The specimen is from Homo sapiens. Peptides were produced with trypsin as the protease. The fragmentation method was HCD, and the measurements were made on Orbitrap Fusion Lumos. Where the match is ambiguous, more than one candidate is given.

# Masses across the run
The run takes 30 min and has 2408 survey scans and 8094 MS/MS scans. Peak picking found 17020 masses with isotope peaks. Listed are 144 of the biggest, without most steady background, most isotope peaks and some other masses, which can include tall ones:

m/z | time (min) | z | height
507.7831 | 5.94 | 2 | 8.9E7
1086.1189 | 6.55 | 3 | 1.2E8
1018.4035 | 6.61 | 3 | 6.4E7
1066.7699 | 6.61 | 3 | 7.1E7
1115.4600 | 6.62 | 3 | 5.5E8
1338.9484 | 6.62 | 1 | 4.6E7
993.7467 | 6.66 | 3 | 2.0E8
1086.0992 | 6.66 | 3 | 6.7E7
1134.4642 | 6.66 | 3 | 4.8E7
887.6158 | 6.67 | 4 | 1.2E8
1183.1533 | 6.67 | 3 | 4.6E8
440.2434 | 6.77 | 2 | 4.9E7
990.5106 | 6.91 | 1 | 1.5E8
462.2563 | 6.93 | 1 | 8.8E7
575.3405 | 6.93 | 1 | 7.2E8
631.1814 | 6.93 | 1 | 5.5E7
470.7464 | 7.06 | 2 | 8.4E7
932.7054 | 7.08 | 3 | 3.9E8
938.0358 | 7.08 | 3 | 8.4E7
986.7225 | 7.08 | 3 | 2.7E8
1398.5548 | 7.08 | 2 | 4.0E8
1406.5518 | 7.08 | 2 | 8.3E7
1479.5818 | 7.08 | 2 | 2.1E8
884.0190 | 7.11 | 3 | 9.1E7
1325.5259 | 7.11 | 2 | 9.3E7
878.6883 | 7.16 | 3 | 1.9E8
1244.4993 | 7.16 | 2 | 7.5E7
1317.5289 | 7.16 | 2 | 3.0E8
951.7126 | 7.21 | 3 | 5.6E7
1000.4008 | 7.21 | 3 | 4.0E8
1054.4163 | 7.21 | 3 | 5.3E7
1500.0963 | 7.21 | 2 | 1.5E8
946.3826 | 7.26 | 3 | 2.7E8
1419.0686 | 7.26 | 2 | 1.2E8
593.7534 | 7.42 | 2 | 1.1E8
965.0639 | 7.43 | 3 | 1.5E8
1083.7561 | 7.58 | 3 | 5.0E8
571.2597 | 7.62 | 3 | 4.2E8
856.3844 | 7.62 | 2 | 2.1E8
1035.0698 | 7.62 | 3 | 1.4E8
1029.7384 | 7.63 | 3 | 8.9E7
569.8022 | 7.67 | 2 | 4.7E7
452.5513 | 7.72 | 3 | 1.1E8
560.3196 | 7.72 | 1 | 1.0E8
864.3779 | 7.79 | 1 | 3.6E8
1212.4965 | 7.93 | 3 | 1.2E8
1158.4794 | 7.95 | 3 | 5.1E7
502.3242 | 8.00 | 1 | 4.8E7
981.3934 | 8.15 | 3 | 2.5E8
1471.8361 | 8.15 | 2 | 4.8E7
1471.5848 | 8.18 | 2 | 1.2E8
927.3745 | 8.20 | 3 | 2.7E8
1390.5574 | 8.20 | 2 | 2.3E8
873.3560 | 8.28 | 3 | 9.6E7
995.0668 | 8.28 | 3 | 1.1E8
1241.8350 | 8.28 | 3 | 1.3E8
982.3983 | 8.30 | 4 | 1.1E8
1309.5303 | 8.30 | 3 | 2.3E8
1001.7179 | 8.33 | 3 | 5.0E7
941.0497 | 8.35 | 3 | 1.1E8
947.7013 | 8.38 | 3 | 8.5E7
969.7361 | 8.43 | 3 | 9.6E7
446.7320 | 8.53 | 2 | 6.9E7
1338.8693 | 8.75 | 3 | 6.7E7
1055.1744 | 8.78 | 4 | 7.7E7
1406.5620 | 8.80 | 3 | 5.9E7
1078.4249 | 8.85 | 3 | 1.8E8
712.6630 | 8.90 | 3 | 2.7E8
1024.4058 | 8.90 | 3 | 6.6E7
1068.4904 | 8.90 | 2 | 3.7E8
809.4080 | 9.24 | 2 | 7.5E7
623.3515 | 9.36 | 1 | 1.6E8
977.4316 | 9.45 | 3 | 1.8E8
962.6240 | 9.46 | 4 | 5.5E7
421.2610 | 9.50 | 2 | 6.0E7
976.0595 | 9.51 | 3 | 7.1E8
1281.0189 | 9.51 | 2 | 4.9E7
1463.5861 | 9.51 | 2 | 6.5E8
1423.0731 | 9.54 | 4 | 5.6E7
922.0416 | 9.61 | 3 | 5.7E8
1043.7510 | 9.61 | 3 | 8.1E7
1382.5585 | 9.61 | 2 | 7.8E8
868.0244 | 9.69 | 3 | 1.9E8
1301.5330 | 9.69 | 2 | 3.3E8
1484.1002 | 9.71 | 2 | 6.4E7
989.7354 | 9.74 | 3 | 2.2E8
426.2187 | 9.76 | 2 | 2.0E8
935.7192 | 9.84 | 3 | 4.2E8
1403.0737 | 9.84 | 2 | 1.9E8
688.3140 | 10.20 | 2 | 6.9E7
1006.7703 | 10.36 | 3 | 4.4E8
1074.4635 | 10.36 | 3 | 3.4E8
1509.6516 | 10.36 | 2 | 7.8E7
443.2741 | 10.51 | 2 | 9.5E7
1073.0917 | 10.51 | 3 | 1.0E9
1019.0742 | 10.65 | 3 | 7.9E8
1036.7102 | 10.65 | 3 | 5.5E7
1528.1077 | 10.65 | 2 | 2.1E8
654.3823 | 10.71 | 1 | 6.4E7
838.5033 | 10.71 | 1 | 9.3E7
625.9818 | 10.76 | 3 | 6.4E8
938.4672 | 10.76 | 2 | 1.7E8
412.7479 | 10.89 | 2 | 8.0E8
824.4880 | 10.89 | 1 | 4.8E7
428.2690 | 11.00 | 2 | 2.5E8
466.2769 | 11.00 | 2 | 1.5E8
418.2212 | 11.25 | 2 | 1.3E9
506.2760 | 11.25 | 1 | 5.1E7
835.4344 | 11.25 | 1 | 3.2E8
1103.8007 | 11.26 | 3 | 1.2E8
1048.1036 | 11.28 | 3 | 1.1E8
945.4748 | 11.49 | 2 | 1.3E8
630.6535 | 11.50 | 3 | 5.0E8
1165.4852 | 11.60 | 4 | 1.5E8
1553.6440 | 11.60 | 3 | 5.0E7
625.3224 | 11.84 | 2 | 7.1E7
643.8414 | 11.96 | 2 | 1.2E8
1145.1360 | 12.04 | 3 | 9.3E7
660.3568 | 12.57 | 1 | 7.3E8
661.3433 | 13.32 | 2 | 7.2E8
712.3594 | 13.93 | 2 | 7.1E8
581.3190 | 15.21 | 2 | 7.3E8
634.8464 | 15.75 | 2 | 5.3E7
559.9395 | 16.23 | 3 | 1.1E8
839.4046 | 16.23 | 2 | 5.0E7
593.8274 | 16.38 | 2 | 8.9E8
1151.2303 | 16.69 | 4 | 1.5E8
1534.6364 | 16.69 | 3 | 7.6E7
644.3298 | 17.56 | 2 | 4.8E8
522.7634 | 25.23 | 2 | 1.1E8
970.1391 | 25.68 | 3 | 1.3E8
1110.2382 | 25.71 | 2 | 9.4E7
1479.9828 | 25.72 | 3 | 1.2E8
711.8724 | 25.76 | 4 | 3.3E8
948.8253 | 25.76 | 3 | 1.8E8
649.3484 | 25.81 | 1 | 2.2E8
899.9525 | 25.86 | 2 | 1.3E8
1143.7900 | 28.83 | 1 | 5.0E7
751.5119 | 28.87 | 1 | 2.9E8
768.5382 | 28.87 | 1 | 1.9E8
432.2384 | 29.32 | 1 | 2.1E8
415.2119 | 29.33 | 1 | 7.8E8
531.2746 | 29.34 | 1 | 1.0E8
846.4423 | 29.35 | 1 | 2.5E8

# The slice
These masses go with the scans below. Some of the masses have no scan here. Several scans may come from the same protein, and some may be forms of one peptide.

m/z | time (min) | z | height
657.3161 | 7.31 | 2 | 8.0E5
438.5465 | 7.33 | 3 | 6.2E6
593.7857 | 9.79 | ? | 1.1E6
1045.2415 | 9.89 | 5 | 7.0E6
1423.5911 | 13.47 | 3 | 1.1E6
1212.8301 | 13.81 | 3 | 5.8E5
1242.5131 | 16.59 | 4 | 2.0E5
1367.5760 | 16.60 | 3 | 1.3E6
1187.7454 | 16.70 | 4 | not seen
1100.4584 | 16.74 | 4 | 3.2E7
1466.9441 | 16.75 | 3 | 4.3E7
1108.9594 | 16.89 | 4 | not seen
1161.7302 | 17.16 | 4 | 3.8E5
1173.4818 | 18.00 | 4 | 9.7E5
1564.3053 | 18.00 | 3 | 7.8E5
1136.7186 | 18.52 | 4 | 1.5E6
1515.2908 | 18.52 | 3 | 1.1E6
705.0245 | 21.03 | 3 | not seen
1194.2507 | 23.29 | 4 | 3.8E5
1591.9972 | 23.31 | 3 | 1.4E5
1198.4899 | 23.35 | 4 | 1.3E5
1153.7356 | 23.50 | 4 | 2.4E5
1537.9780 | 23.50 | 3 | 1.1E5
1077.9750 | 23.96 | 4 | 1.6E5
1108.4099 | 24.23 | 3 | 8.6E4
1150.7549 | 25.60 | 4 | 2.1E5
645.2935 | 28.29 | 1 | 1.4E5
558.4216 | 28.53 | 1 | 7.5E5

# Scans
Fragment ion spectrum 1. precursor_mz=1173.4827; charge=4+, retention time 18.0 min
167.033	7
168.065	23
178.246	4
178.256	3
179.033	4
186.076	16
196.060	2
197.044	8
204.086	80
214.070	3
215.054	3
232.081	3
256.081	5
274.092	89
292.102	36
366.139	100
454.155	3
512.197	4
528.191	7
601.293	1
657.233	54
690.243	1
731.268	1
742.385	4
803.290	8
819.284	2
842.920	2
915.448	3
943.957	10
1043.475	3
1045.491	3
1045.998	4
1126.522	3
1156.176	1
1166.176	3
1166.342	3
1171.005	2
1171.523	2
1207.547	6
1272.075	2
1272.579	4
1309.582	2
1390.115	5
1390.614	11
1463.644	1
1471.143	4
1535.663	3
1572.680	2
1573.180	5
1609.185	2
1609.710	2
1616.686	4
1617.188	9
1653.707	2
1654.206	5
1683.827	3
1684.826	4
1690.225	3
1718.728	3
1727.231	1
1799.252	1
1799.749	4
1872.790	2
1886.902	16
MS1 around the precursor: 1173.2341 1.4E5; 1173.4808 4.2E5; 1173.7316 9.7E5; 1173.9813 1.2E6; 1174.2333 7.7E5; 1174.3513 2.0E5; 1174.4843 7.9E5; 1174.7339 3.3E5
Proposed peptide: LAN(+3007.06)LTQGEDQYYLR
Certainty: 0.90
Protein: Clusterin (CLU, P10909)
Fragment annotation:
  742.385 y5
  1043.475 y8
  1171.523 y9
  1272.579 y10
  168.065 ox HexNAc-2H2O
  186.076 ox HexNAc-H2O
  204.086 ox HexNAc
  274.092 ox NeuAc-H2O
  292.102 ox NeuAc
  366.139 ox HexHexNAc
  512.197 ox HexHexNAcFuc
  528.191 ox Hex2HexNAc
  657.233 ox HexHexNAcNeuAc
  943.957 Y1²⁺
  1045.491 Y2²⁺
  1126.522 Y3²⁺
  1207.547 Y4²⁺
  1683.827 Y0
  1886.902 Y1
  1045.998 Y2²⁺ isotope
  1684.826 Y0 isotope

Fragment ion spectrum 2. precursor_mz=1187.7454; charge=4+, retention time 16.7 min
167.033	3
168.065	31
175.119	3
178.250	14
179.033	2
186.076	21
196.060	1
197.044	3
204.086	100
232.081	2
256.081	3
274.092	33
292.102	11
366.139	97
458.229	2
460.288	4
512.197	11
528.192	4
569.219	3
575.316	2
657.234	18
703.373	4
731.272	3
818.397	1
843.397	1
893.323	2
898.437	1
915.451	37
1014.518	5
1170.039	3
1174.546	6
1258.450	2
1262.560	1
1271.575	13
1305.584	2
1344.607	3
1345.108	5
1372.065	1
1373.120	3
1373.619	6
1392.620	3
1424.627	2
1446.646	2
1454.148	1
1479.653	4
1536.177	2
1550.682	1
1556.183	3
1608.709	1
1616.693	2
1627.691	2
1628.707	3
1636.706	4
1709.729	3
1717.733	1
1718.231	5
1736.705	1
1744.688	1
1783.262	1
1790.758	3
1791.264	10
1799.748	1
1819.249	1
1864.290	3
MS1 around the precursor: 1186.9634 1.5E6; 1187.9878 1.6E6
Proposed peptide: GLTFQQNASSMC(+57.02)VPDQDTAIR, glycosylated (about 2409 Da of glycan, composition uncertain)
Certainty: 0.90
Protein: Immunoglobulin heavy constant mu (IGHM, P01871) (or a close relative)
Fragment annotation:
  175.119 y1
  460.288 y4
  575.316 y5
  703.373 y6
  818.397 y7
  915.451 y8
  458.229 y8²⁺
  1014.518 y9
  1174.546 y10
  1305.584 y11
  1392.620 y12
  1479.653 y13
  1550.682 y14
  1424.627 b13
  1636.706 b15
  843.397 b8-NH3
  1608.709 a15
  168.065 ox HexNAc-2H2O
  186.076 ox HexNAc-H2O
  204.086 ox HexNAc
  274.092 ox NeuAc-H2O
  292.102 ox NeuAc
  366.139 ox HexHexNAc
  512.197 ox HexHexNAcFuc
  528.192 ox Hex2HexNAc
  657.234 ox HexHexNAcNeuAc
  1170.039 Y0²⁺
  1271.575 Y1²⁺
  1344.607 Y1+Fuc²⁺
  1373.120 Y2²⁺
  1454.148 Y3²⁺
  1345.108 Y1+Fuc²⁺ isotope
  1373.619 Y2²⁺ isotope

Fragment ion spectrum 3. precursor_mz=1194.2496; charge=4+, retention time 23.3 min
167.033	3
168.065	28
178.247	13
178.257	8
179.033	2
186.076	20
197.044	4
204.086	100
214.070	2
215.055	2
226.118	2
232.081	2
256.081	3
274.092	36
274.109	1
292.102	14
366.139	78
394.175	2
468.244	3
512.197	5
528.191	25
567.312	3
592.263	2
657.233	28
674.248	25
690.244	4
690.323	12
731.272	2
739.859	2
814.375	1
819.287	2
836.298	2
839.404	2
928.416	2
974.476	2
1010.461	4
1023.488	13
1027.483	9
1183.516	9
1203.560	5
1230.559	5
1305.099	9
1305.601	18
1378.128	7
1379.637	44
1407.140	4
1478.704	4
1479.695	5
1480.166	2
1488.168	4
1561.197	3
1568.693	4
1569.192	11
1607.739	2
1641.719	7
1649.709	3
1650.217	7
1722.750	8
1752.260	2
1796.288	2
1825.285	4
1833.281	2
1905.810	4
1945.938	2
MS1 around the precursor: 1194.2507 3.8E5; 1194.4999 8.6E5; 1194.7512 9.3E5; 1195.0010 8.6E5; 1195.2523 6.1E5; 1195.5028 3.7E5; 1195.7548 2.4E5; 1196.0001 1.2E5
Proposed peptide: NVSC(+57.02)PQLEVPVC(+57.02)PSGFQLSC(+57.02)K plus an N-glycan near 2368 Da; its composition is open
Certainty: 0.90
Protein: von Willebrand factor (VWF, P04275)
Fragment annotation:
  394.175 y3
  839.404 y7
  1023.488 y9
  1183.516 y10
  592.263 y10²⁺
  1379.637 y12
  690.323 y12²⁺
  1478.704 y13
  739.859 y13²⁺
  1607.739 y14
  1945.938 y17
  928.416 b8
  1027.483 b9
  1010.461 b9-NH3
  168.065 ox HexNAc-2H2O
  186.076 ox HexNAc-H2O
  204.086 ox HexNAc
  274.092 ox NeuAc-H2O
  292.102 ox NeuAc
  366.139 ox HexHexNAc
  512.197 ox HexHexNAcFuc
  528.191 ox Hex2HexNAc
  657.233 ox HexHexNAcNeuAc
  1203.560 Y0²⁺
  1305.099 Y1²⁺
  1378.128 Y1+Fuc²⁺
  1568.693 Y4²⁺
  1649.709 Y5²⁺
  226.118 internal PQ
  468.244 internal PQLE
  567.312 internal PQLEV
  1305.601 Y1²⁺ isotope
  1479.695 y13 isotope
  1569.192 Y4²⁺ isotope
  1650.217 Y5²⁺ isotope

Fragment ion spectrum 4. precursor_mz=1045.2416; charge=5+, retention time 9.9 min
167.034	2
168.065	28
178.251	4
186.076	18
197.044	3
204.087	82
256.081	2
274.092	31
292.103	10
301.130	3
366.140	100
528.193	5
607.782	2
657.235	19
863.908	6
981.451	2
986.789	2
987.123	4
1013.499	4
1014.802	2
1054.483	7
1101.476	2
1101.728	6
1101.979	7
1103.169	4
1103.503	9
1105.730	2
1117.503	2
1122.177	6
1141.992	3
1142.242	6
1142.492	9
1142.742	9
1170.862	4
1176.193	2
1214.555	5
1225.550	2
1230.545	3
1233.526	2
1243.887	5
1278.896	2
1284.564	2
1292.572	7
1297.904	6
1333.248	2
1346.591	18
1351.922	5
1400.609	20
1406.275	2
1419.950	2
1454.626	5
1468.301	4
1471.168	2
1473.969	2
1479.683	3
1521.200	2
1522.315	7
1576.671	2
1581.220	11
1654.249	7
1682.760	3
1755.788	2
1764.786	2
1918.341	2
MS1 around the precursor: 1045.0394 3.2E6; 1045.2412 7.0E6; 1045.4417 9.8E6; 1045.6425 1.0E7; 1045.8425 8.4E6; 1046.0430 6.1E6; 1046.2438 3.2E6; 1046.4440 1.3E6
Proposed peptide: HYTN(+2262.81)SSQDVTVPC(+57.02)RVPPPPPC(+57.02)C(+57.02)HPR picked at isotope +1
Certainty: 0.90
Protein: Immunoglobulin alpha-2 heavy chain (P0DOX2) (or a close relative)
Fragment annotation:
  1117.503 y9
  1214.555 y10
  607.782 y10²⁺
  863.908 y14²⁺
  1013.499 y17²⁺
  301.130 b2
  168.065 ox HexNAc-2H2O
  186.076 ox HexNAc-H2O
  204.087 ox HexNAc
  274.092 ox NeuAc-H2O
  292.103 ox NeuAc
  366.140 ox HexHexNAc
  528.193 ox Hex2HexNAc
  657.235 ox HexHexNAcNeuAc
  986.789 Y0³⁺
  1054.483 Y1³⁺
  1103.169 Y1+Fuc³⁺
  1122.177 Y2³⁺
  1170.862 Y2+Fuc³⁺
  1176.193 Y3³⁺
  1479.683 Y0²⁺
  1581.220 Y1²⁺
  1654.249 Y1+Fuc²⁺
  1682.760 Y2²⁺
  1755.788 Y2+Fuc²⁺
  987.123 Y0³⁺ isotope
  1103.503 Y1+Fuc³⁺ isotope

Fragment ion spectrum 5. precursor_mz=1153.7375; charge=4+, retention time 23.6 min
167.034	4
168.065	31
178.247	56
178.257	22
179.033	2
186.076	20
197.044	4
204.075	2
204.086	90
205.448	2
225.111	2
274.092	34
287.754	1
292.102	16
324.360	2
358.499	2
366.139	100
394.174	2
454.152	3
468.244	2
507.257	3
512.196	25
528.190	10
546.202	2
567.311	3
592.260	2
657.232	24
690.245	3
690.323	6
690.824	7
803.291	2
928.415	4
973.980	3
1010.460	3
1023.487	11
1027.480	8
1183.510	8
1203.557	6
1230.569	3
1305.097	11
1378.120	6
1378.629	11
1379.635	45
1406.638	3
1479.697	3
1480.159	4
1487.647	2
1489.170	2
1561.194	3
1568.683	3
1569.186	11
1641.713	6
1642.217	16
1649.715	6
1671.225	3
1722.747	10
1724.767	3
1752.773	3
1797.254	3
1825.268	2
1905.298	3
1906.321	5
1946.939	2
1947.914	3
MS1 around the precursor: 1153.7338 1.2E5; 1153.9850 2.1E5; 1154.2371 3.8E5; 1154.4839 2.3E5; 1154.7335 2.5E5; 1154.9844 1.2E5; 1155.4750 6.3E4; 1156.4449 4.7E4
Proposed peptide: NVSC(+57.02)PQLEVPVC(+57.02)PSGFQLSC(+57.02)K, glycosylated (about 2206 Da of glycan, composition uncertain)
Certainty: 0.90
Protein: von Willebrand factor (VWF, P04275)
Fragment annotation:
  394.174 y3
  507.257 y4
  1023.487 y9
  1183.510 y10
  592.260 y10²⁺
  1379.635 y12
  690.323 y12²⁺
  928.415 b8
  1027.480 b9
  1010.460 b9-NH3
  168.065 ox HexNAc-2H2O
  186.076 ox HexNAc-H2O
  204.086 ox HexNAc
  274.092 ox NeuAc-H2O
  292.102 ox NeuAc
  366.139 ox HexHexNAc
  512.196 ox HexHexNAcFuc
  528.190 ox Hex2HexNAc
  657.232 ox HexHexNAcNeuAc
  1203.557 Y0²⁺
  1305.097 Y1²⁺
  1378.120 Y1+Fuc²⁺
  1406.638 Y2²⁺
  1487.647 Y3²⁺
  1568.683 Y4²⁺
  1649.715 Y5²⁺
  468.244 internal PQLE
  567.311 internal PQLEV
  690.824 y12²⁺ isotope
  1378.629 Y1+Fuc²⁺ isotope

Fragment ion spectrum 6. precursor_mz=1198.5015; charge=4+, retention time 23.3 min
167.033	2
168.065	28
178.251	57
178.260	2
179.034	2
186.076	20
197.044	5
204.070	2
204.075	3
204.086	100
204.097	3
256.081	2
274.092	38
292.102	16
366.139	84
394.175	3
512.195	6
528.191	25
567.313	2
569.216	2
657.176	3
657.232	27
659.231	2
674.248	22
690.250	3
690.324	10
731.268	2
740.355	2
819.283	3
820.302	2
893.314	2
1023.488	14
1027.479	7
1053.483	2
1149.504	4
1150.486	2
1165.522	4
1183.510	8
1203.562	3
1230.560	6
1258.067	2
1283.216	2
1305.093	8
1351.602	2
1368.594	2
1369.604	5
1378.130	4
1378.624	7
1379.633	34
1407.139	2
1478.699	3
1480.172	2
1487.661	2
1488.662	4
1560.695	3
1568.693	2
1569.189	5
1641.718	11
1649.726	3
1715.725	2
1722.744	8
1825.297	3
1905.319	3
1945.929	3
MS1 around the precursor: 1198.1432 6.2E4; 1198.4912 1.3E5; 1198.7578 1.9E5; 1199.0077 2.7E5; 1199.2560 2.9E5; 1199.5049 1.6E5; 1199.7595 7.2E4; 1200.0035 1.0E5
Proposed peptide: N(+2383.84)VSC(+57.02)PQLEVPVC(+57.02)PSGFQLSC(+57.02)K picked at isotope +1
Certainty: 0.90
Protein: von Willebrand factor (VWF, P04275)
Fragment annotation:
  394.175 y3
  1023.488 y9
  1183.510 y10
  1379.633 y12
  690.324 y12²⁺
  1478.699 y13
  1945.929 y17
  1053.483 y18²⁺
  1027.479 b9
  1165.522 y10-H2O
  168.065 ox HexNAc-2H2O
  186.076 ox HexNAc-H2O
  204.086 ox HexNAc
  274.092 ox NeuAc-H2O
  292.102 ox NeuAc
  366.139 ox HexHexNAc
  512.195 ox HexHexNAcFuc
  528.191 ox Hex2HexNAc
  657.232 ox HexHexNAcNeuAc
  1203.562 Y0²⁺
  1305.093 Y1²⁺
  1378.130 Y1+Fuc²⁺
  1487.661 Y3²⁺
  1568.693 Y4²⁺
  1649.726 Y5²⁺
  567.313 internal PQLEV
  1378.624 Y1+Fuc²⁺ isotope
  1569.189 Y4²⁺ isotope

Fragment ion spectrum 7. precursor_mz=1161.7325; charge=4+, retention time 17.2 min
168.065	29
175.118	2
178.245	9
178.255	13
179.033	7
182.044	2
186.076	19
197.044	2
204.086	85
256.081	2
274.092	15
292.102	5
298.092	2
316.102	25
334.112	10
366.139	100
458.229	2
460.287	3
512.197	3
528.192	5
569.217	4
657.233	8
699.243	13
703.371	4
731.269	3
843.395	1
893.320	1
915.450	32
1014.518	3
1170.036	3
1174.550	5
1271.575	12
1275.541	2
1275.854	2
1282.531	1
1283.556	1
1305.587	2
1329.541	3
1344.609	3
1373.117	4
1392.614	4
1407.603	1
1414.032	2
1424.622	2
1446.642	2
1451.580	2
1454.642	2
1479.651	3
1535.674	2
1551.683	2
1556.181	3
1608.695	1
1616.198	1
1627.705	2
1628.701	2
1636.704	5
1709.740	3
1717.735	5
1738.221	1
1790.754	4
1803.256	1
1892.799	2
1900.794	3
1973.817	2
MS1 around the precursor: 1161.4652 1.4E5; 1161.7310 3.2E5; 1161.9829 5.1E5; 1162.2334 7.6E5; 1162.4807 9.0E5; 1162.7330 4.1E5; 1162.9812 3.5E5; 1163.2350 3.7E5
Proposed peptide: GLTFQQN(+2303.84)ASSMC(+57.02)VPDQDTAIR picked at isotope +1
Certainty: 0.90
Protein: Immunoglobulin heavy constant mu (IGHM, P01871) (or a close relative)
Fragment annotation:
  175.118 y1
  460.287 y4
  703.371 y6
  915.450 y8
  458.229 y8²⁺
  1014.518 y9
  1174.550 y10
  1305.587 y11
  1392.614 y12
  1479.651 y13
  1424.622 b13
  1636.704 b15
  843.395 b8-NH3
  1407.603 b13-NH3
  168.065 ox HexNAc-2H2O
  186.076 ox HexNAc-H2O
  204.086 ox HexNAc
  274.092 ox NeuAc-H2O
  292.102 ox NeuAc
  366.139 ox HexHexNAc
  512.197 ox HexHexNAcFuc
  528.192 ox Hex2HexNAc
  657.233 ox HexHexNAcNeuAc
  1170.036 Y0²⁺
  1271.575 Y1²⁺
  1344.609 Y1+Fuc²⁺
  1373.117 Y2²⁺
  1616.198 Y5²⁺

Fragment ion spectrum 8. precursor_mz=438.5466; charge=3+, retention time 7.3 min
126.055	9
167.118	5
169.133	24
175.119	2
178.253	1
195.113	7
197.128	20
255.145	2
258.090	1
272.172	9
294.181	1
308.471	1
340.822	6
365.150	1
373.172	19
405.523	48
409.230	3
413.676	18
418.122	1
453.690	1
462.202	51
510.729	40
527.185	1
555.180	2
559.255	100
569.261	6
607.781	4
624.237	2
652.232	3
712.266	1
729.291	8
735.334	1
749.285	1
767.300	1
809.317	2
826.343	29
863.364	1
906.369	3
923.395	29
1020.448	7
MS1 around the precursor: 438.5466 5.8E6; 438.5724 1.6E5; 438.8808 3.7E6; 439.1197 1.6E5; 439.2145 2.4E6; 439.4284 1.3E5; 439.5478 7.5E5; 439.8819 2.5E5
Proposed peptide: VPPPPPC(+57.02)C(+57.02)HPR
Certainty: 0.99
Protein: Immunoglobulin alpha-2 heavy chain (P0DOX2) (or a close relative)
Fragment annotation:
  175.119 y1
  272.172 y2
  409.230 y3
  569.261 y4
  729.291 y5
  365.150 y5²⁺
  826.343 y6
  413.676 y6²⁺
  923.395 y7
  462.202 y7²⁺
  1020.448 y8
  510.729 y8²⁺
  340.822 y8³⁺
  559.255 y9²⁺
  373.172 y9³⁺
  607.781 y10²⁺
  405.523 y10³⁺
  197.128 b2
  294.181 b3
  255.145 y2-NH3
  712.266 y5-NH3
  809.317 y6-NH3
  906.369 y7-NH3
  453.690 y7-NH3²⁺
  169.133 a2
  167.118 internal PP-CO
  195.113 internal PP
  258.090 internal PC(+57.02)
  418.122 internal PC(+57.02)C(+57.02)
  555.180 internal PC(+57.02)C(+57.02)H
  652.232 internal PPC(+57.02)C(+57.02)H
  749.285 internal PPPC(+57.02)C(+57.02)H

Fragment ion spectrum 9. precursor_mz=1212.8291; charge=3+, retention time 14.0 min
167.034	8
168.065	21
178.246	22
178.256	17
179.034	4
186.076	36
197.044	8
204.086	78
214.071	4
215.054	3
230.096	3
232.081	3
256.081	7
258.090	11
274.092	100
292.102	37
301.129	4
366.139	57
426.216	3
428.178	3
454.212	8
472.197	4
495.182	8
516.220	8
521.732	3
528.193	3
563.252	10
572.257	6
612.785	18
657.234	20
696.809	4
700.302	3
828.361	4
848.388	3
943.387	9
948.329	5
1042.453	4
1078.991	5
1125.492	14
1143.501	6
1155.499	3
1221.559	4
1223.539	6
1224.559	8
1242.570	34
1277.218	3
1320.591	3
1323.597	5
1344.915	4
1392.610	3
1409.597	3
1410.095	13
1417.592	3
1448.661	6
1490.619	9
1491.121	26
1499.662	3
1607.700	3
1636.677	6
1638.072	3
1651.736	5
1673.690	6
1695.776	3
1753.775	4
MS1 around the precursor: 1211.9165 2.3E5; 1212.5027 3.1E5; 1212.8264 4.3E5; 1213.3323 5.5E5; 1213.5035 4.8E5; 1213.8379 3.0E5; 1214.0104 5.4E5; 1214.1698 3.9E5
Proposed peptide: EPAEENLC(+57.02)VTSR, glycosylated (about 2231 Da of glycan, composition uncertain), taking the precursor as the M+1 isotope peak
Certainty: 0.90
Protein: ADAMTS-like protein 1 (ADAMTSL1, Q8N6G6)
Fragment annotation:
  943.387 b8
  1042.453 b9
  1143.501 b10
  1125.492 b10-H2O
  168.065 ox HexNAc-2H2O
  186.076 ox HexNAc-H2O
  204.086 ox HexNAc
  274.092 ox NeuAc-H2O
  292.102 ox NeuAc
  366.139 ox HexHexNAc
  528.193 ox Hex2HexNAc
  657.234 ox HexHexNAcNeuAc
  1607.700 Y1
  1753.775 Y1+Fuc

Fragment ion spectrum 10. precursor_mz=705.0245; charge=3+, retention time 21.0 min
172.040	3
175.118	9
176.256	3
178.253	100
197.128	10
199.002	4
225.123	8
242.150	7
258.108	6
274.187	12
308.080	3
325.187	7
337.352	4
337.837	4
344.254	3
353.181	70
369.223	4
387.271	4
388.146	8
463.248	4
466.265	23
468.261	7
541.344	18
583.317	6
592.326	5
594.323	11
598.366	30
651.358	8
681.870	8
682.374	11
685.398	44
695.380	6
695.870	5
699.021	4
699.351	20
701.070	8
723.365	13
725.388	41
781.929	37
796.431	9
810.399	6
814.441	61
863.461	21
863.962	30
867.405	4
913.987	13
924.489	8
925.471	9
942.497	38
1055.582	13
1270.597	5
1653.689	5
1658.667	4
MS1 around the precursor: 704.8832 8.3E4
Proposed peptide: DGNTYLSWLQQRPGQPPR
Certainty: 0.98
Protein: Probable non-functional immunoglobulin kappa variable 2D-24 (IGKV2D-24, A0A075B6R9) (or a close relative)
Fragment annotation:
  175.118 y1
  369.223 y3
  651.358 y6
  468.261 y8²⁺
  681.870 y11²⁺
  725.388 y12²⁺
  781.929 y13²⁺
  863.461 y14²⁺
  913.987 y15²⁺
  388.146 b4
  699.021 parent-H2O³⁺
  699.351 parent-NH3³⁺
  682.374 y11²⁺ isotope
  863.962 y14²⁺ isotope

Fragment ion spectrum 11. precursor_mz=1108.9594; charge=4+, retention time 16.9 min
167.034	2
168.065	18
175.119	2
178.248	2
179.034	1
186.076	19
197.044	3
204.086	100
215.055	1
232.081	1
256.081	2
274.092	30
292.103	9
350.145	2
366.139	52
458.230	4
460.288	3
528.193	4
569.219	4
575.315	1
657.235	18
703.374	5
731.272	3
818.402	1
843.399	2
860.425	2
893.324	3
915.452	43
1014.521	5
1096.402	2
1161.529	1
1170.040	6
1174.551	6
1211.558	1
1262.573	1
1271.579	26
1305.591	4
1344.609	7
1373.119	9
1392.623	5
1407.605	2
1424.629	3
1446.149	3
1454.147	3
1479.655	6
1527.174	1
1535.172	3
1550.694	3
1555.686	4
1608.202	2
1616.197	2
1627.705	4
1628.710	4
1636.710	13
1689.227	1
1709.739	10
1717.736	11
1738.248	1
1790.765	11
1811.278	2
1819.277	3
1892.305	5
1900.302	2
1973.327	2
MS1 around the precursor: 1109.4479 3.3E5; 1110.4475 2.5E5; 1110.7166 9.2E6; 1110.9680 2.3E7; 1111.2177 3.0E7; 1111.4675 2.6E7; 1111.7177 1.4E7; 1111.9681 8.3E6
Proposed peptide: GLTFQQNASSMC(+57.02)VPDQDTAIR plus an N-glycan near 2093 Da; its composition is open, taking the precursor as the M+1 isotope peak
Certainty: 0.90
Protein: Immunoglobulin heavy constant mu (IGHM, P01871) (or a close relative)
Fragment annotation:
  175.119 y1
  460.288 y4
  575.315 y5
  703.374 y6
  818.402 y7
  915.452 y8
  458.230 y8²⁺
  1014.521 y9
  1174.551 y10
  1305.591 y11
  1392.623 y12
  1479.655 y13
  1550.694 y14
  860.425 b8
  1424.629 b13
  1636.710 b15
  843.399 b8-NH3
  1407.605 b13-NH3
  168.065 ox HexNAc-2H2O
  186.076 ox HexNAc-H2O
  204.086 ox HexNAc
  366.139 ox HexHexNAc
  528.193 ox Hex2HexNAc
  1170.040 Y0²⁺
  1271.579 Y1²⁺
  1344.609 Y1+Fuc²⁺
  1373.119 Y2²⁺
  1446.149 Y2+Fuc²⁺
  1454.147 Y3²⁺
  1535.172 Y4²⁺
  1616.197 Y5²⁺

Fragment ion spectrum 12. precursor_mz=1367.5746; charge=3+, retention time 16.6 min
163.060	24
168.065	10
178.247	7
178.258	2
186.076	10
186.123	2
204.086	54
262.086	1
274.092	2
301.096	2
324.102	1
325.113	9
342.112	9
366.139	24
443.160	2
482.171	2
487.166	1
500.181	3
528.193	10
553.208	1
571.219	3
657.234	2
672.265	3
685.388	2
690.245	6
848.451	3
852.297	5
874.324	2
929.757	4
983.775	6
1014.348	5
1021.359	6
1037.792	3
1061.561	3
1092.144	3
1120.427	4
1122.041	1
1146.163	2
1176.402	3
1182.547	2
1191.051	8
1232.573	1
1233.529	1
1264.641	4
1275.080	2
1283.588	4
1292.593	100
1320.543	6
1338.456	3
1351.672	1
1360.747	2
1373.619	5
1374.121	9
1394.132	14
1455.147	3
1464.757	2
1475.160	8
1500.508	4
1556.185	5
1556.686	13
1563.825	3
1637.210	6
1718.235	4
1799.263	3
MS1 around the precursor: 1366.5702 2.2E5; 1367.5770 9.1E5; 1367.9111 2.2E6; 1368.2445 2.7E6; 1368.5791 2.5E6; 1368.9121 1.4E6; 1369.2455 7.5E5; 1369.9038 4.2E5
Proposed peptide: unidentified

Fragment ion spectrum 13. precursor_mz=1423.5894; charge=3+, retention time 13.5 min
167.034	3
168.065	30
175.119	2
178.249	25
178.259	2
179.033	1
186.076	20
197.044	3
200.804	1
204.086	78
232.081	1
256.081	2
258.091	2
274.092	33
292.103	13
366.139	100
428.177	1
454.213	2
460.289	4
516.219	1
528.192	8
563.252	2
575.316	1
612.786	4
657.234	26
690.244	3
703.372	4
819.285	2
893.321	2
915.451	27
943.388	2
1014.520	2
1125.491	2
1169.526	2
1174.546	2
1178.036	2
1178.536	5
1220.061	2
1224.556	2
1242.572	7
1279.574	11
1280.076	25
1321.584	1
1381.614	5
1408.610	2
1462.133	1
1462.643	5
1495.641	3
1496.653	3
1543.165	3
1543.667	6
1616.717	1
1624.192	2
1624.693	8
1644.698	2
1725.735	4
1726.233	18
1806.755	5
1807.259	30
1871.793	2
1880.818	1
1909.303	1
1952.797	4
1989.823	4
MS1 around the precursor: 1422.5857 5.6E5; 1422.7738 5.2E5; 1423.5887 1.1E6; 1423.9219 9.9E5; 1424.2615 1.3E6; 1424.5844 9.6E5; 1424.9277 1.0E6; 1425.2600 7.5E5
Proposed peptide: GLTFQQN(+1913.68)ASSM(+15.99)C(+57.02)VPDQDTAIR
Certainty: 0.90
Protein: Immunoglobulin heavy constant mu (IGHM, P01871) (or a close relative)
Fragment annotation:
  175.119 y1
  460.289 y4
  575.316 y5
  703.372 y6
  915.451 y8
  1014.520 y9
  1174.546 y10
  1321.584 y11
  1408.610 y12
  1495.641 y13
  168.065 ox HexNAc-2H2O
  186.076 ox HexNAc-H2O
  204.086 ox HexNAc
  274.092 ox NeuAc-H2O
  292.103 ox NeuAc
  366.139 ox HexHexNAc
  528.192 ox Hex2HexNAc
  657.234 ox HexHexNAcNeuAc
  1178.036 Y0²⁺
  1279.574 Y1²⁺
  1462.133 Y3²⁺
  1543.165 Y4²⁺
  1624.192 Y5²⁺
  1280.076 Y1²⁺ isotope
  1462.643 Y3²⁺ isotope
  1496.653 y13 isotope
  1543.667 Y4²⁺ isotope
  1624.693 Y5²⁺ isotope

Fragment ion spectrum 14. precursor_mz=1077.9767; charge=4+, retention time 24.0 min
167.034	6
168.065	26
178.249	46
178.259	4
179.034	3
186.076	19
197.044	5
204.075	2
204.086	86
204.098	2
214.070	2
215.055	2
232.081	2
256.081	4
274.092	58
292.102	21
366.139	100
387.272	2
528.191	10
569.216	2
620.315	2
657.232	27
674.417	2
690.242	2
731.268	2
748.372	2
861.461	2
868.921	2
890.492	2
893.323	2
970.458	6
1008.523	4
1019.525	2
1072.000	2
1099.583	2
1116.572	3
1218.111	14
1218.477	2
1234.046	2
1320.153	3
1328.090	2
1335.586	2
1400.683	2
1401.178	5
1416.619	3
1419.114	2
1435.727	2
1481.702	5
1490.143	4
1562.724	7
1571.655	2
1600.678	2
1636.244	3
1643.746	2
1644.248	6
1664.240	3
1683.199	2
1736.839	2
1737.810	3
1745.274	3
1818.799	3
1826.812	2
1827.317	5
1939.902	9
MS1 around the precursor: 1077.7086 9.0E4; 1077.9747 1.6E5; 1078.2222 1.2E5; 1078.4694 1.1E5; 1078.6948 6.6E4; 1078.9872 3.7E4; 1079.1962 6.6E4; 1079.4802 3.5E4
Proposed peptide: LDAPTNLQFVN(+2075.73)ETDSTVLVR picked at isotope +1
Certainty: 0.90
Protein: Fibronectin (FN1, P02751)
Fragment annotation:
  387.272 y3
  674.417 y6
  890.492 y8
  1019.525 y9
  1099.583 b10
  1116.572 y10-NH3
  168.065 ox HexNAc-2H2O
  186.076 ox HexNAc-H2O
  204.086 ox HexNAc
  274.092 ox NeuAc-H2O
  292.102 ox NeuAc
  366.139 ox HexHexNAc
  528.191 ox Hex2HexNAc
  657.232 ox HexHexNAcNeuAc
  1218.111 Y1²⁺
  1400.683 Y3²⁺
  1481.702 Y4²⁺
  1562.724 Y5²⁺
  1401.178 Y3²⁺ isotope

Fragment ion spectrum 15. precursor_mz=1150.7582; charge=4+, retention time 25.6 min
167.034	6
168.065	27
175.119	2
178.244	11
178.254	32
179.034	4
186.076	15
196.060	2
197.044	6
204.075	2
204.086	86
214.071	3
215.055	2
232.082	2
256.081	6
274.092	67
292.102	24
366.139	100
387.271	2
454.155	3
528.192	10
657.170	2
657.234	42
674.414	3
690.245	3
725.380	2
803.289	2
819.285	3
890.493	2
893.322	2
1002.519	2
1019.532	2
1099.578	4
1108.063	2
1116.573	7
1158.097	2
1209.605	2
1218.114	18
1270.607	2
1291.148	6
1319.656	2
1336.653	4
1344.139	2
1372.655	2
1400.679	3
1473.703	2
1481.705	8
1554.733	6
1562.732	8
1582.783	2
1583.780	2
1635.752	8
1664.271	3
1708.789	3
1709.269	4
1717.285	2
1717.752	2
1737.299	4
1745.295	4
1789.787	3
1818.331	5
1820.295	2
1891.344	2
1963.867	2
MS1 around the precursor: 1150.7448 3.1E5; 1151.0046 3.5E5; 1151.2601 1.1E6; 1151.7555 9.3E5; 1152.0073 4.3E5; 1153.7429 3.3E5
Proposed peptide: LDAPTNLQFVNETDSTVLVR carrying about 2368 Da of N-glycan of unsettled composition
Certainty: 0.90
Protein: Fibronectin (FN1, P02751)
Fragment annotation:
  175.119 y1
  387.271 y3
  674.414 y6
  890.493 y8
  1019.532 y9
  1002.519 y18²⁺
  725.380 b7
  1099.578 b10
  168.065 ox HexNAc-2H2O
  186.076 ox HexNAc-H2O
  204.086 ox HexNAc
  274.092 ox NeuAc-H2O
  292.102 ox NeuAc
  366.139 ox HexHexNAc
  528.192 ox Hex2HexNAc
  657.234 ox HexHexNAcNeuAc
  1218.114 Y1²⁺
  1291.148 Y1+Fuc²⁺
  1319.656 Y2²⁺
  1400.679 Y3²⁺
  1481.705 Y4²⁺
  1562.732 Y5²⁺

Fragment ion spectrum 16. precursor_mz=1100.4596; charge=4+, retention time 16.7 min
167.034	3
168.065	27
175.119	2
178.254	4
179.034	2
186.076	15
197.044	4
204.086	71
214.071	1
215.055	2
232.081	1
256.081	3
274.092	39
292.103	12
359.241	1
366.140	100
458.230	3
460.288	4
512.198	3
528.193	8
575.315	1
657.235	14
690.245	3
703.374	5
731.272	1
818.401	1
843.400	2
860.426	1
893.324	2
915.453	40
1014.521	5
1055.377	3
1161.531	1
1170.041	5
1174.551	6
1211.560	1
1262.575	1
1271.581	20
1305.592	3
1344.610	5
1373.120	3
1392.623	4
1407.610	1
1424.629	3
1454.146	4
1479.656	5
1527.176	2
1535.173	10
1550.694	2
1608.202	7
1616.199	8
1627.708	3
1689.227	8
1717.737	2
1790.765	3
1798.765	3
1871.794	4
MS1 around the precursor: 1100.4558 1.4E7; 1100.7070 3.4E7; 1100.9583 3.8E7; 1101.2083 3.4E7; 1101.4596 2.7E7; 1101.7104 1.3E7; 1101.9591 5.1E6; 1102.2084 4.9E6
Proposed peptide: GLTFQQN(+2059.73)ASSMC(+57.02)VPDQDTAIR
Certainty: 0.90
Protein: Immunoglobulin heavy constant mu (IGHM, P01871) (or a close relative)
Fragment annotation:
  175.119 y1
  359.241 y3
  460.288 y4
  575.315 y5
  703.374 y6
  818.401 y7
  915.453 y8
  458.230 y8²⁺
  1014.521 y9
  1174.551 y10
  1305.592 y11
  1392.623 y12
  1479.656 y13
  1550.694 y14
  860.426 b8
  1424.629 b13
  843.400 b8-NH3
  1407.610 b13-NH3
  168.065 ox HexNAc-2H2O
  186.076 ox HexNAc-H2O
  204.086 ox HexNAc
  274.092 ox NeuAc-H2O
  292.103 ox NeuAc
  366.140 ox HexHexNAc
  512.198 ox HexHexNAcFuc
  528.193 ox Hex2HexNAc
  657.235 ox HexHexNAcNeuAc
  1170.041 Y0²⁺
  1271.581 Y1²⁺
  1344.610 Y1+Fuc²⁺
  1373.120 Y2²⁺
  1454.146 Y3²⁺
  1535.173 Y4²⁺
  1616.199 Y5²⁺

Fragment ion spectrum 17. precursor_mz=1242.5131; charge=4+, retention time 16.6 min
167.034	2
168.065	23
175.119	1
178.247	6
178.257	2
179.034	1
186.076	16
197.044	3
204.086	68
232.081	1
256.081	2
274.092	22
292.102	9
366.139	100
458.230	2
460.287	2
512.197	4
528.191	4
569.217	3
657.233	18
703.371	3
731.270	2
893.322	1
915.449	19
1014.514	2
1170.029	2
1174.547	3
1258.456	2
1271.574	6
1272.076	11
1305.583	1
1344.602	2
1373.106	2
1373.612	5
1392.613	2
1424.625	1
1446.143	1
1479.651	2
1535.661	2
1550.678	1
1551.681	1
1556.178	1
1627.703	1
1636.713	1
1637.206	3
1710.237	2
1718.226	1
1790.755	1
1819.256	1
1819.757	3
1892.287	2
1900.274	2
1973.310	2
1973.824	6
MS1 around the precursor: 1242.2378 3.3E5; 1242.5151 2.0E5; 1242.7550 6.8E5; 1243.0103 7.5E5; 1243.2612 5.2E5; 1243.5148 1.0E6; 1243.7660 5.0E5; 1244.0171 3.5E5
Proposed peptide: GLTFQQN(+2627.95)ASSMC(+57.02)VPDQDTAIR
Certainty: 0.90
Protein: Immunoglobulin heavy constant mu (IGHM, P01871) (or a close relative)
Fragment annotation:
  175.119 y1
  460.287 y4
  703.371 y6
  915.449 y8
  458.230 y8²⁺
  1014.514 y9
  1174.547 y10
  1305.583 y11
  1392.613 y12
  1479.651 y13
  1550.678 y14
  1424.625 b13
  1636.713 b15
  168.065 ox HexNAc-2H2O
  186.076 ox HexNAc-H2O
  204.086 ox HexNAc
  274.092 ox NeuAc-H2O
  292.102 ox NeuAc
  366.139 ox HexHexNAc
  512.197 ox HexHexNAcFuc
  528.191 ox Hex2HexNAc
  657.233 ox HexHexNAcNeuAc
  1170.029 Y0²⁺
  1271.574 Y1²⁺
  1344.602 Y1+Fuc²⁺
  1373.106 Y2²⁺
  1446.143 Y2+Fuc²⁺
  1272.076 Y1²⁺ isotope
  1373.612 Y2²⁺ isotope
  1551.681 y14 isotope

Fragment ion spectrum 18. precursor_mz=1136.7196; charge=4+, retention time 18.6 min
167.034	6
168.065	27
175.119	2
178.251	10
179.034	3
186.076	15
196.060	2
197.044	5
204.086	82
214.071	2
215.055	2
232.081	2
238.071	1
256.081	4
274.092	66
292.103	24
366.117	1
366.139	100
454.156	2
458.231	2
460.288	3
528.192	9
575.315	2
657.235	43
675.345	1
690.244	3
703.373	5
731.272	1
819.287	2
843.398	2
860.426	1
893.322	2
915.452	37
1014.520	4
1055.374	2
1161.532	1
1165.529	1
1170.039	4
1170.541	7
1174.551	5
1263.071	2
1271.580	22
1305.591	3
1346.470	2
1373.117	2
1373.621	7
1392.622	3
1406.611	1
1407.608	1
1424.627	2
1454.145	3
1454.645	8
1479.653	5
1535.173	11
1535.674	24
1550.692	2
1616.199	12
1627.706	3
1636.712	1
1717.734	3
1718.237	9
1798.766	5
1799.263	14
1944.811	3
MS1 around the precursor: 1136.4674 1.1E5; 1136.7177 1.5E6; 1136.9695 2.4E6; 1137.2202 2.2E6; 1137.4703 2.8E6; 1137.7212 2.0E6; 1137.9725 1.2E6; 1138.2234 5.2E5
Proposed peptide: GLTFQQN(+2204.77)ASSMC(+57.02)VPDQDTAIR
Certainty: 0.90
Protein: Immunoglobulin heavy constant mu (IGHM, P01871) (or a close relative)
Fragment annotation:
  175.119 y1
  460.288 y4
  575.315 y5
  703.373 y6
  915.452 y8
  458.231 y8²⁺
  1014.520 y9
  1174.551 y10
  1305.591 y11
  1392.622 y12
  1479.653 y13
  1550.692 y14
  675.345 b6
  860.426 b8
  1165.529 b11
  1424.627 b13
  1636.712 b15
  843.398 b8-NH3
  1406.611 b13-H2O
  1407.608 b13-NH3
  168.065 ox HexNAc-2H2O
  186.076 ox HexNAc-H2O
  204.086 ox HexNAc
  274.092 ox NeuAc-H2O
  292.103 ox NeuAc
  366.139 ox HexHexNAc
  528.192 ox Hex2HexNAc
  657.235 ox HexHexNAcNeuAc
  1170.039 Y0²⁺
  1271.580 Y1²⁺
  1373.117 Y2²⁺
  1454.145 Y3²⁺
  1535.173 Y4²⁺
  1616.199 Y5²⁺
  1170.541 Y0²⁺ isotope
  1373.621 Y2²⁺ isotope
  1454.645 Y3²⁺ isotope
  1535.674 Y4²⁺ isotope

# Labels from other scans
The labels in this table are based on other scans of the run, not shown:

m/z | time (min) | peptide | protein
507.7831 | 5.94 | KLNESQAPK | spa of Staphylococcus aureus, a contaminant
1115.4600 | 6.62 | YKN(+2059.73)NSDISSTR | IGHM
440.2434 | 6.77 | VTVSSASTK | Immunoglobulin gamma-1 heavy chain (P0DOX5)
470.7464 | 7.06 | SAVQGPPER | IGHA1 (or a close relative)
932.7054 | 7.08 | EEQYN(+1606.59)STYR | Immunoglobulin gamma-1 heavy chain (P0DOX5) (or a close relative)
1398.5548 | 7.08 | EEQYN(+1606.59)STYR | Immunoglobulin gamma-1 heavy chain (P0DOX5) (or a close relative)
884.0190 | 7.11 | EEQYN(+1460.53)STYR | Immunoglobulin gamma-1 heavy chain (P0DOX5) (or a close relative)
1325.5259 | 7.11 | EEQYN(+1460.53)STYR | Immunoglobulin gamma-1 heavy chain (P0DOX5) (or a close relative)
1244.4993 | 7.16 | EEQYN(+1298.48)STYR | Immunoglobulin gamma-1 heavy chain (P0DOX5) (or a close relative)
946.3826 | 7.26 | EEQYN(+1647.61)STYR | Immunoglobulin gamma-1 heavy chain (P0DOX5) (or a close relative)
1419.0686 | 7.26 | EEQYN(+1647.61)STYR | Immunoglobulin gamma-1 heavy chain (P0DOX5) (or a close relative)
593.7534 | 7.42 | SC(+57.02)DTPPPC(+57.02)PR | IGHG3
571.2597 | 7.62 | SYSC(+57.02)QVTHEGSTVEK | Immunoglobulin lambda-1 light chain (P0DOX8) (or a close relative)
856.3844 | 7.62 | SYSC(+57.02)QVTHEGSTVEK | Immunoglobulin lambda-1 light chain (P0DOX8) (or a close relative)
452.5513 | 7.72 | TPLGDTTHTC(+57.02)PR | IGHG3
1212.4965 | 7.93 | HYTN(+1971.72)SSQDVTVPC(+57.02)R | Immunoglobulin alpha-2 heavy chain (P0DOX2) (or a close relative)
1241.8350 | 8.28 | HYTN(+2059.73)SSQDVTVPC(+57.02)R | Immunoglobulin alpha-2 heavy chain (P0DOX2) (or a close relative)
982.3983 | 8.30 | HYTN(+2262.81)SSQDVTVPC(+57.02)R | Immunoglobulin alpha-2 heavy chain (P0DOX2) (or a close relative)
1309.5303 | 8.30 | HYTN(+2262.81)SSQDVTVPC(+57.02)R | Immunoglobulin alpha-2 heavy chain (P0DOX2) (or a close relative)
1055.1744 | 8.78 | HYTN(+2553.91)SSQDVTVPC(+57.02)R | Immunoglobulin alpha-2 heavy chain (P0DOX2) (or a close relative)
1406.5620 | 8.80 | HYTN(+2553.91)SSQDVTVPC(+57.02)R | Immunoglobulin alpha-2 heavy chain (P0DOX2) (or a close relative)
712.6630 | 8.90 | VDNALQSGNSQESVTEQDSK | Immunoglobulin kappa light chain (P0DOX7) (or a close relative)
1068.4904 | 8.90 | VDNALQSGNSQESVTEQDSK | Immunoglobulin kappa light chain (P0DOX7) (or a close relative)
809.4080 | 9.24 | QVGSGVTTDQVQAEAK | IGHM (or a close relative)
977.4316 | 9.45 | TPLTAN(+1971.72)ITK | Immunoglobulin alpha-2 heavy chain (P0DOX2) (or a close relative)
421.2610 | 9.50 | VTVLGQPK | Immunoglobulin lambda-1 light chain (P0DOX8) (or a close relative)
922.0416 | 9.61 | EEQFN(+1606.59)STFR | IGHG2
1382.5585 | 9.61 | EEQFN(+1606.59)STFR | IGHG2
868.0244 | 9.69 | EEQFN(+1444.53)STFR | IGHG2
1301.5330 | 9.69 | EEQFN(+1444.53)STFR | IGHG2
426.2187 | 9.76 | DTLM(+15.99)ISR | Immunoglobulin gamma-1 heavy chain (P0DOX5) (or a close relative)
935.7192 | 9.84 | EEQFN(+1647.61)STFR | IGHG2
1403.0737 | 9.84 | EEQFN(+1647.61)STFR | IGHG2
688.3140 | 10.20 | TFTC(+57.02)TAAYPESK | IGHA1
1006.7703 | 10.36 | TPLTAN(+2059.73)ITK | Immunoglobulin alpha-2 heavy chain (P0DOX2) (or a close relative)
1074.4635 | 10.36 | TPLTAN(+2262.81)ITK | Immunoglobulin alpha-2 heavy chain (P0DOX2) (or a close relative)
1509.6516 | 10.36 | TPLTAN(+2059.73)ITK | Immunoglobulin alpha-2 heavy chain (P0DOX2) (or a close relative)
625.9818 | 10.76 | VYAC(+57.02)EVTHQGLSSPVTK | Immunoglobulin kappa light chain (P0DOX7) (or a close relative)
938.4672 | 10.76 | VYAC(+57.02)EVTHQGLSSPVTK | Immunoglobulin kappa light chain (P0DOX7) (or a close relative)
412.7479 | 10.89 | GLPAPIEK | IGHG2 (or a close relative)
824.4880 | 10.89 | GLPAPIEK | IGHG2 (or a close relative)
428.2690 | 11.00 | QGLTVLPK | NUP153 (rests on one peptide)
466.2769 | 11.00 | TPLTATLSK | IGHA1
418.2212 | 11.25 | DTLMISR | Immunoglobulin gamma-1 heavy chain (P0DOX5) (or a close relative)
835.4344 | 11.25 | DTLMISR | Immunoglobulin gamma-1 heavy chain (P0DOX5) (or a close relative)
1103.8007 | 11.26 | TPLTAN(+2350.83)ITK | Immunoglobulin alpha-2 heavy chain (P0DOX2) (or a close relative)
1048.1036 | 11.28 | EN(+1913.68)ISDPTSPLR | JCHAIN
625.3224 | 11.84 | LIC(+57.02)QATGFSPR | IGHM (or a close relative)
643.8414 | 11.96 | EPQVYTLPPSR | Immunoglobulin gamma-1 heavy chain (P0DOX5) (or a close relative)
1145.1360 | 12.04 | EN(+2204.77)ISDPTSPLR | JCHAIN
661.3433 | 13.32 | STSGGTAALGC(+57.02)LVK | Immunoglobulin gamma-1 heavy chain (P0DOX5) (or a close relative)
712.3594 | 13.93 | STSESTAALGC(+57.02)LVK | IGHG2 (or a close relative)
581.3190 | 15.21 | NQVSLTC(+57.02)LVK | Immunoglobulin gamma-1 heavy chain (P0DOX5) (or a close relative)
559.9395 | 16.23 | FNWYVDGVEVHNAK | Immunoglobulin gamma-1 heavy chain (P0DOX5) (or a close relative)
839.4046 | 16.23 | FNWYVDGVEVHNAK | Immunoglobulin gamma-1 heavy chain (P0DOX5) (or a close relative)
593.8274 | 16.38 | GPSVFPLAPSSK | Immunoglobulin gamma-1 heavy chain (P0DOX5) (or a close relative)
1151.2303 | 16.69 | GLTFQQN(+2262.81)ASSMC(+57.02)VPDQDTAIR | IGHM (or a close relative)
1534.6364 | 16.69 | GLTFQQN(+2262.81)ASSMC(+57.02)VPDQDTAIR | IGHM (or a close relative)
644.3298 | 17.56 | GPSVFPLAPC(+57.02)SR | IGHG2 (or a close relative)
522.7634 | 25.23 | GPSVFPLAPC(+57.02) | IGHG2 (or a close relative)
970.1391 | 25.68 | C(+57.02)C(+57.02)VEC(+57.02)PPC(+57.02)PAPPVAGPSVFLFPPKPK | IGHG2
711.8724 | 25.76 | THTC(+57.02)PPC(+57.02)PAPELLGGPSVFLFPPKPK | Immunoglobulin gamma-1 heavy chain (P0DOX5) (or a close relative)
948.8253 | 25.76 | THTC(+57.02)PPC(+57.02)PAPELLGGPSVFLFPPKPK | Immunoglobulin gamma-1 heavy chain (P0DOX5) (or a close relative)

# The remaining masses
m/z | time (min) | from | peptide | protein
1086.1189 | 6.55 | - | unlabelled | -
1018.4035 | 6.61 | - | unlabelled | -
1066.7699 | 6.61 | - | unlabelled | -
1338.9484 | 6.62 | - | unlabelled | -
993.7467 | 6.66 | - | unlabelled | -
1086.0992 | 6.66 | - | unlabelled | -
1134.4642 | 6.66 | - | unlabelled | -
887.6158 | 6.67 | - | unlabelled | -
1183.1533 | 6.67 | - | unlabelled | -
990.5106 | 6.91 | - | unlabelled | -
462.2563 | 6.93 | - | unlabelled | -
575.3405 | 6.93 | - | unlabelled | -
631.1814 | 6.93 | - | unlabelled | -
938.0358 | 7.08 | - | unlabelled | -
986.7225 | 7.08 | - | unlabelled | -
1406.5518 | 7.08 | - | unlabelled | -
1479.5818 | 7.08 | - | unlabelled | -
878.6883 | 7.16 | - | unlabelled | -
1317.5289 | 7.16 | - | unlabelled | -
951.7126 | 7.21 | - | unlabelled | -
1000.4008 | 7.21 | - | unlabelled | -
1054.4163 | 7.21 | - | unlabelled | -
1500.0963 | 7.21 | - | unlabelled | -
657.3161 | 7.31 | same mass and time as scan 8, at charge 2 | VPPPPPC(+57.02)C(+57.02)HPR | Immunoglobulin alpha-2 heavy chain (P0DOX2) (or a close relative)
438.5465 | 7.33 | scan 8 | VPPPPPC(+57.02)C(+57.02)HPR | Immunoglobulin alpha-2 heavy chain (P0DOX2) (or a close relative)
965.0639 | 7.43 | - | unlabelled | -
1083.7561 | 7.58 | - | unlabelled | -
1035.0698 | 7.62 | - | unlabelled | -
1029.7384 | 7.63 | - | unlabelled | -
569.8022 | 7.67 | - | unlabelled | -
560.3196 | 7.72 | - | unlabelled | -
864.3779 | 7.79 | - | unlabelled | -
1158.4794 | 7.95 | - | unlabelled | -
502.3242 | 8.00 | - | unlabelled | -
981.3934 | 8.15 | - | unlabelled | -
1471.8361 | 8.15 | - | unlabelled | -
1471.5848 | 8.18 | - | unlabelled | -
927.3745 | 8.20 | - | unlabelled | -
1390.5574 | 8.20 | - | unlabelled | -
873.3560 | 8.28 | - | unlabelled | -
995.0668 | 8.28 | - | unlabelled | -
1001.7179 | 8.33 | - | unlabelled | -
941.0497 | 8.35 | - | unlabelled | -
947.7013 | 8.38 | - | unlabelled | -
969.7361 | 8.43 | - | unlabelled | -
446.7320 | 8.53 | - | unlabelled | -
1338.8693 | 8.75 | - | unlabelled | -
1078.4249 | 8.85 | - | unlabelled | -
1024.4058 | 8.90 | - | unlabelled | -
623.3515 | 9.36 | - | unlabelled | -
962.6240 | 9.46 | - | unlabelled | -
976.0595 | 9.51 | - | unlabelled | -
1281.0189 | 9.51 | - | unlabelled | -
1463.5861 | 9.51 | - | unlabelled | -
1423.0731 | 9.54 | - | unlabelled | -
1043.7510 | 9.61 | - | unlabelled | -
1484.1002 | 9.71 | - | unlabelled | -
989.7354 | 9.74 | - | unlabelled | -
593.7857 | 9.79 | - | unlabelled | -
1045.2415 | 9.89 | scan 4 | HYTN(+2262.81)SSQDVTVPC(+57.02)RVPPPPPC(+57.02)C(+57.02)HPR picked at isotope +1 | Immunoglobulin alpha-2 heavy chain (P0DOX2) (or a close relative)
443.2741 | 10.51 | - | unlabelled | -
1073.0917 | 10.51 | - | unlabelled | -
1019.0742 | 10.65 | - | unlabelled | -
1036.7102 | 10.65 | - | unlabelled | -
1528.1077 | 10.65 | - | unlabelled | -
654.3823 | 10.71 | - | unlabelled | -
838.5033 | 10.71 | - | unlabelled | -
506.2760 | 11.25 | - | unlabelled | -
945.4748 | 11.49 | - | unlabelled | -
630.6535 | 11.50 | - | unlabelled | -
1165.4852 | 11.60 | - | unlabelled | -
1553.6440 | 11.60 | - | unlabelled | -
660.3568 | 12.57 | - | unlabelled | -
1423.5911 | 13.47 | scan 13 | GLTFQQN(+1913.68)ASSM(+15.99)C(+57.02)VPDQDTAIR | IGHM (or a close relative)
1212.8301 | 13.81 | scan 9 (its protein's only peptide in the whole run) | EPAEENLC(+57.02)VTSR with an N-glycan of about 2231 Da, composition not settled, taking the precursor as the M+1 isotope peak | ADAMTSL1 (rests on one peptide)
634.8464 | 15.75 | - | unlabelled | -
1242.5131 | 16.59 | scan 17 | GLTFQQN(+2627.95)ASSMC(+57.02)VPDQDTAIR | IGHM (or a close relative)
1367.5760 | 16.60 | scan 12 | unlabelled | -
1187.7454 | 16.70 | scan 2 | GLTFQQNASSMC(+57.02)VPDQDTAIR plus an N-glycan near 2409 Da; its composition is open | IGHM (or a close relative)
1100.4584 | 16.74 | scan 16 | GLTFQQN(+2059.73)ASSMC(+57.02)VPDQDTAIR | IGHM (or a close relative)
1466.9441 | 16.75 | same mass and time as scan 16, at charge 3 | GLTFQQN(+2059.73)ASSMC(+57.02)VPDQDTAIR | IGHM (or a close relative)
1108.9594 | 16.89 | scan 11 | GLTFQQNASSMC(+57.02)VPDQDTAIR with an N-glycan of about 2093 Da, composition not settled, taking the precursor as the M+1 isotope peak | IGHM (or a close relative)
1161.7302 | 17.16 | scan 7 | GLTFQQN(+2303.84)ASSMC(+57.02)VPDQDTAIR picked at isotope +1 | IGHM (or a close relative)
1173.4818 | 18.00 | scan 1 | LAN(+3007.06)LTQGEDQYYLR | CLU
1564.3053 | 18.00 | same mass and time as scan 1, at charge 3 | LAN(+3007.06)LTQGEDQYYLR | CLU
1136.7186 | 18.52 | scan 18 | GLTFQQN(+2204.77)ASSMC(+57.02)VPDQDTAIR | IGHM (or a close relative)
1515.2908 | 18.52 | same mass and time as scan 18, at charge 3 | GLTFQQN(+2204.77)ASSMC(+57.02)VPDQDTAIR | IGHM (or a close relative)
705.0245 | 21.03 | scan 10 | DGNTYLSWLQQRPGQPPR | IGKV2D-24 (or a close relative)
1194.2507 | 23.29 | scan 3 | NVSC(+57.02)PQLEVPVC(+57.02)PSGFQLSC(+57.02)K, glycosylated (about 2368 Da of glycan, composition uncertain) | VWF
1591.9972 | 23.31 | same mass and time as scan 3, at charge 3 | NVSC(+57.02)PQLEVPVC(+57.02)PSGFQLSC(+57.02)K, glycosylated (about 2368 Da of glycan, composition uncertain) | VWF
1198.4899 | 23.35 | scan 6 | N(+2383.84)VSC(+57.02)PQLEVPVC(+57.02)PSGFQLSC(+57.02)K picked at isotope +1 | VWF
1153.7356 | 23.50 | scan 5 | NVSC(+57.02)PQLEVPVC(+57.02)PSGFQLSC(+57.02)K plus an N-glycan near 2206 Da; its composition is open | VWF
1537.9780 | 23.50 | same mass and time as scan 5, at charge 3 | NVSC(+57.02)PQLEVPVC(+57.02)PSGFQLSC(+57.02)K with an N-glycan of about 2206 Da, composition not settled | VWF
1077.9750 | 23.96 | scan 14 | LDAPTNLQFVN(+2075.73)ETDSTVLVR picked at isotope +1 | FN1
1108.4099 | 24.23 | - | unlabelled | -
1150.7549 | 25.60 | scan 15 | LDAPTNLQFVNETDSTVLVR plus an N-glycan near 2368 Da; its composition is open | FN1
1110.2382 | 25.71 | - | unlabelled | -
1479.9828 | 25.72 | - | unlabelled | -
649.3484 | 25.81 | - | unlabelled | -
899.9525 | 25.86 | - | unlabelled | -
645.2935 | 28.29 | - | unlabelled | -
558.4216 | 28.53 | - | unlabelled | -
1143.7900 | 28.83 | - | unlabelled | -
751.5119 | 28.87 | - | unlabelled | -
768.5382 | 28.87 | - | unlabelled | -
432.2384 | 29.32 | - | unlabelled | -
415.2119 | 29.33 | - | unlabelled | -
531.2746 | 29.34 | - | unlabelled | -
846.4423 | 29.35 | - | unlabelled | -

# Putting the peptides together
- Scans 4 and 8: 2 peptides of Immunoglobulin alpha-2 heavy chain (P0DOX2). These scans cover residues 204-228 of its 455 residues. Each could also come from a close relative.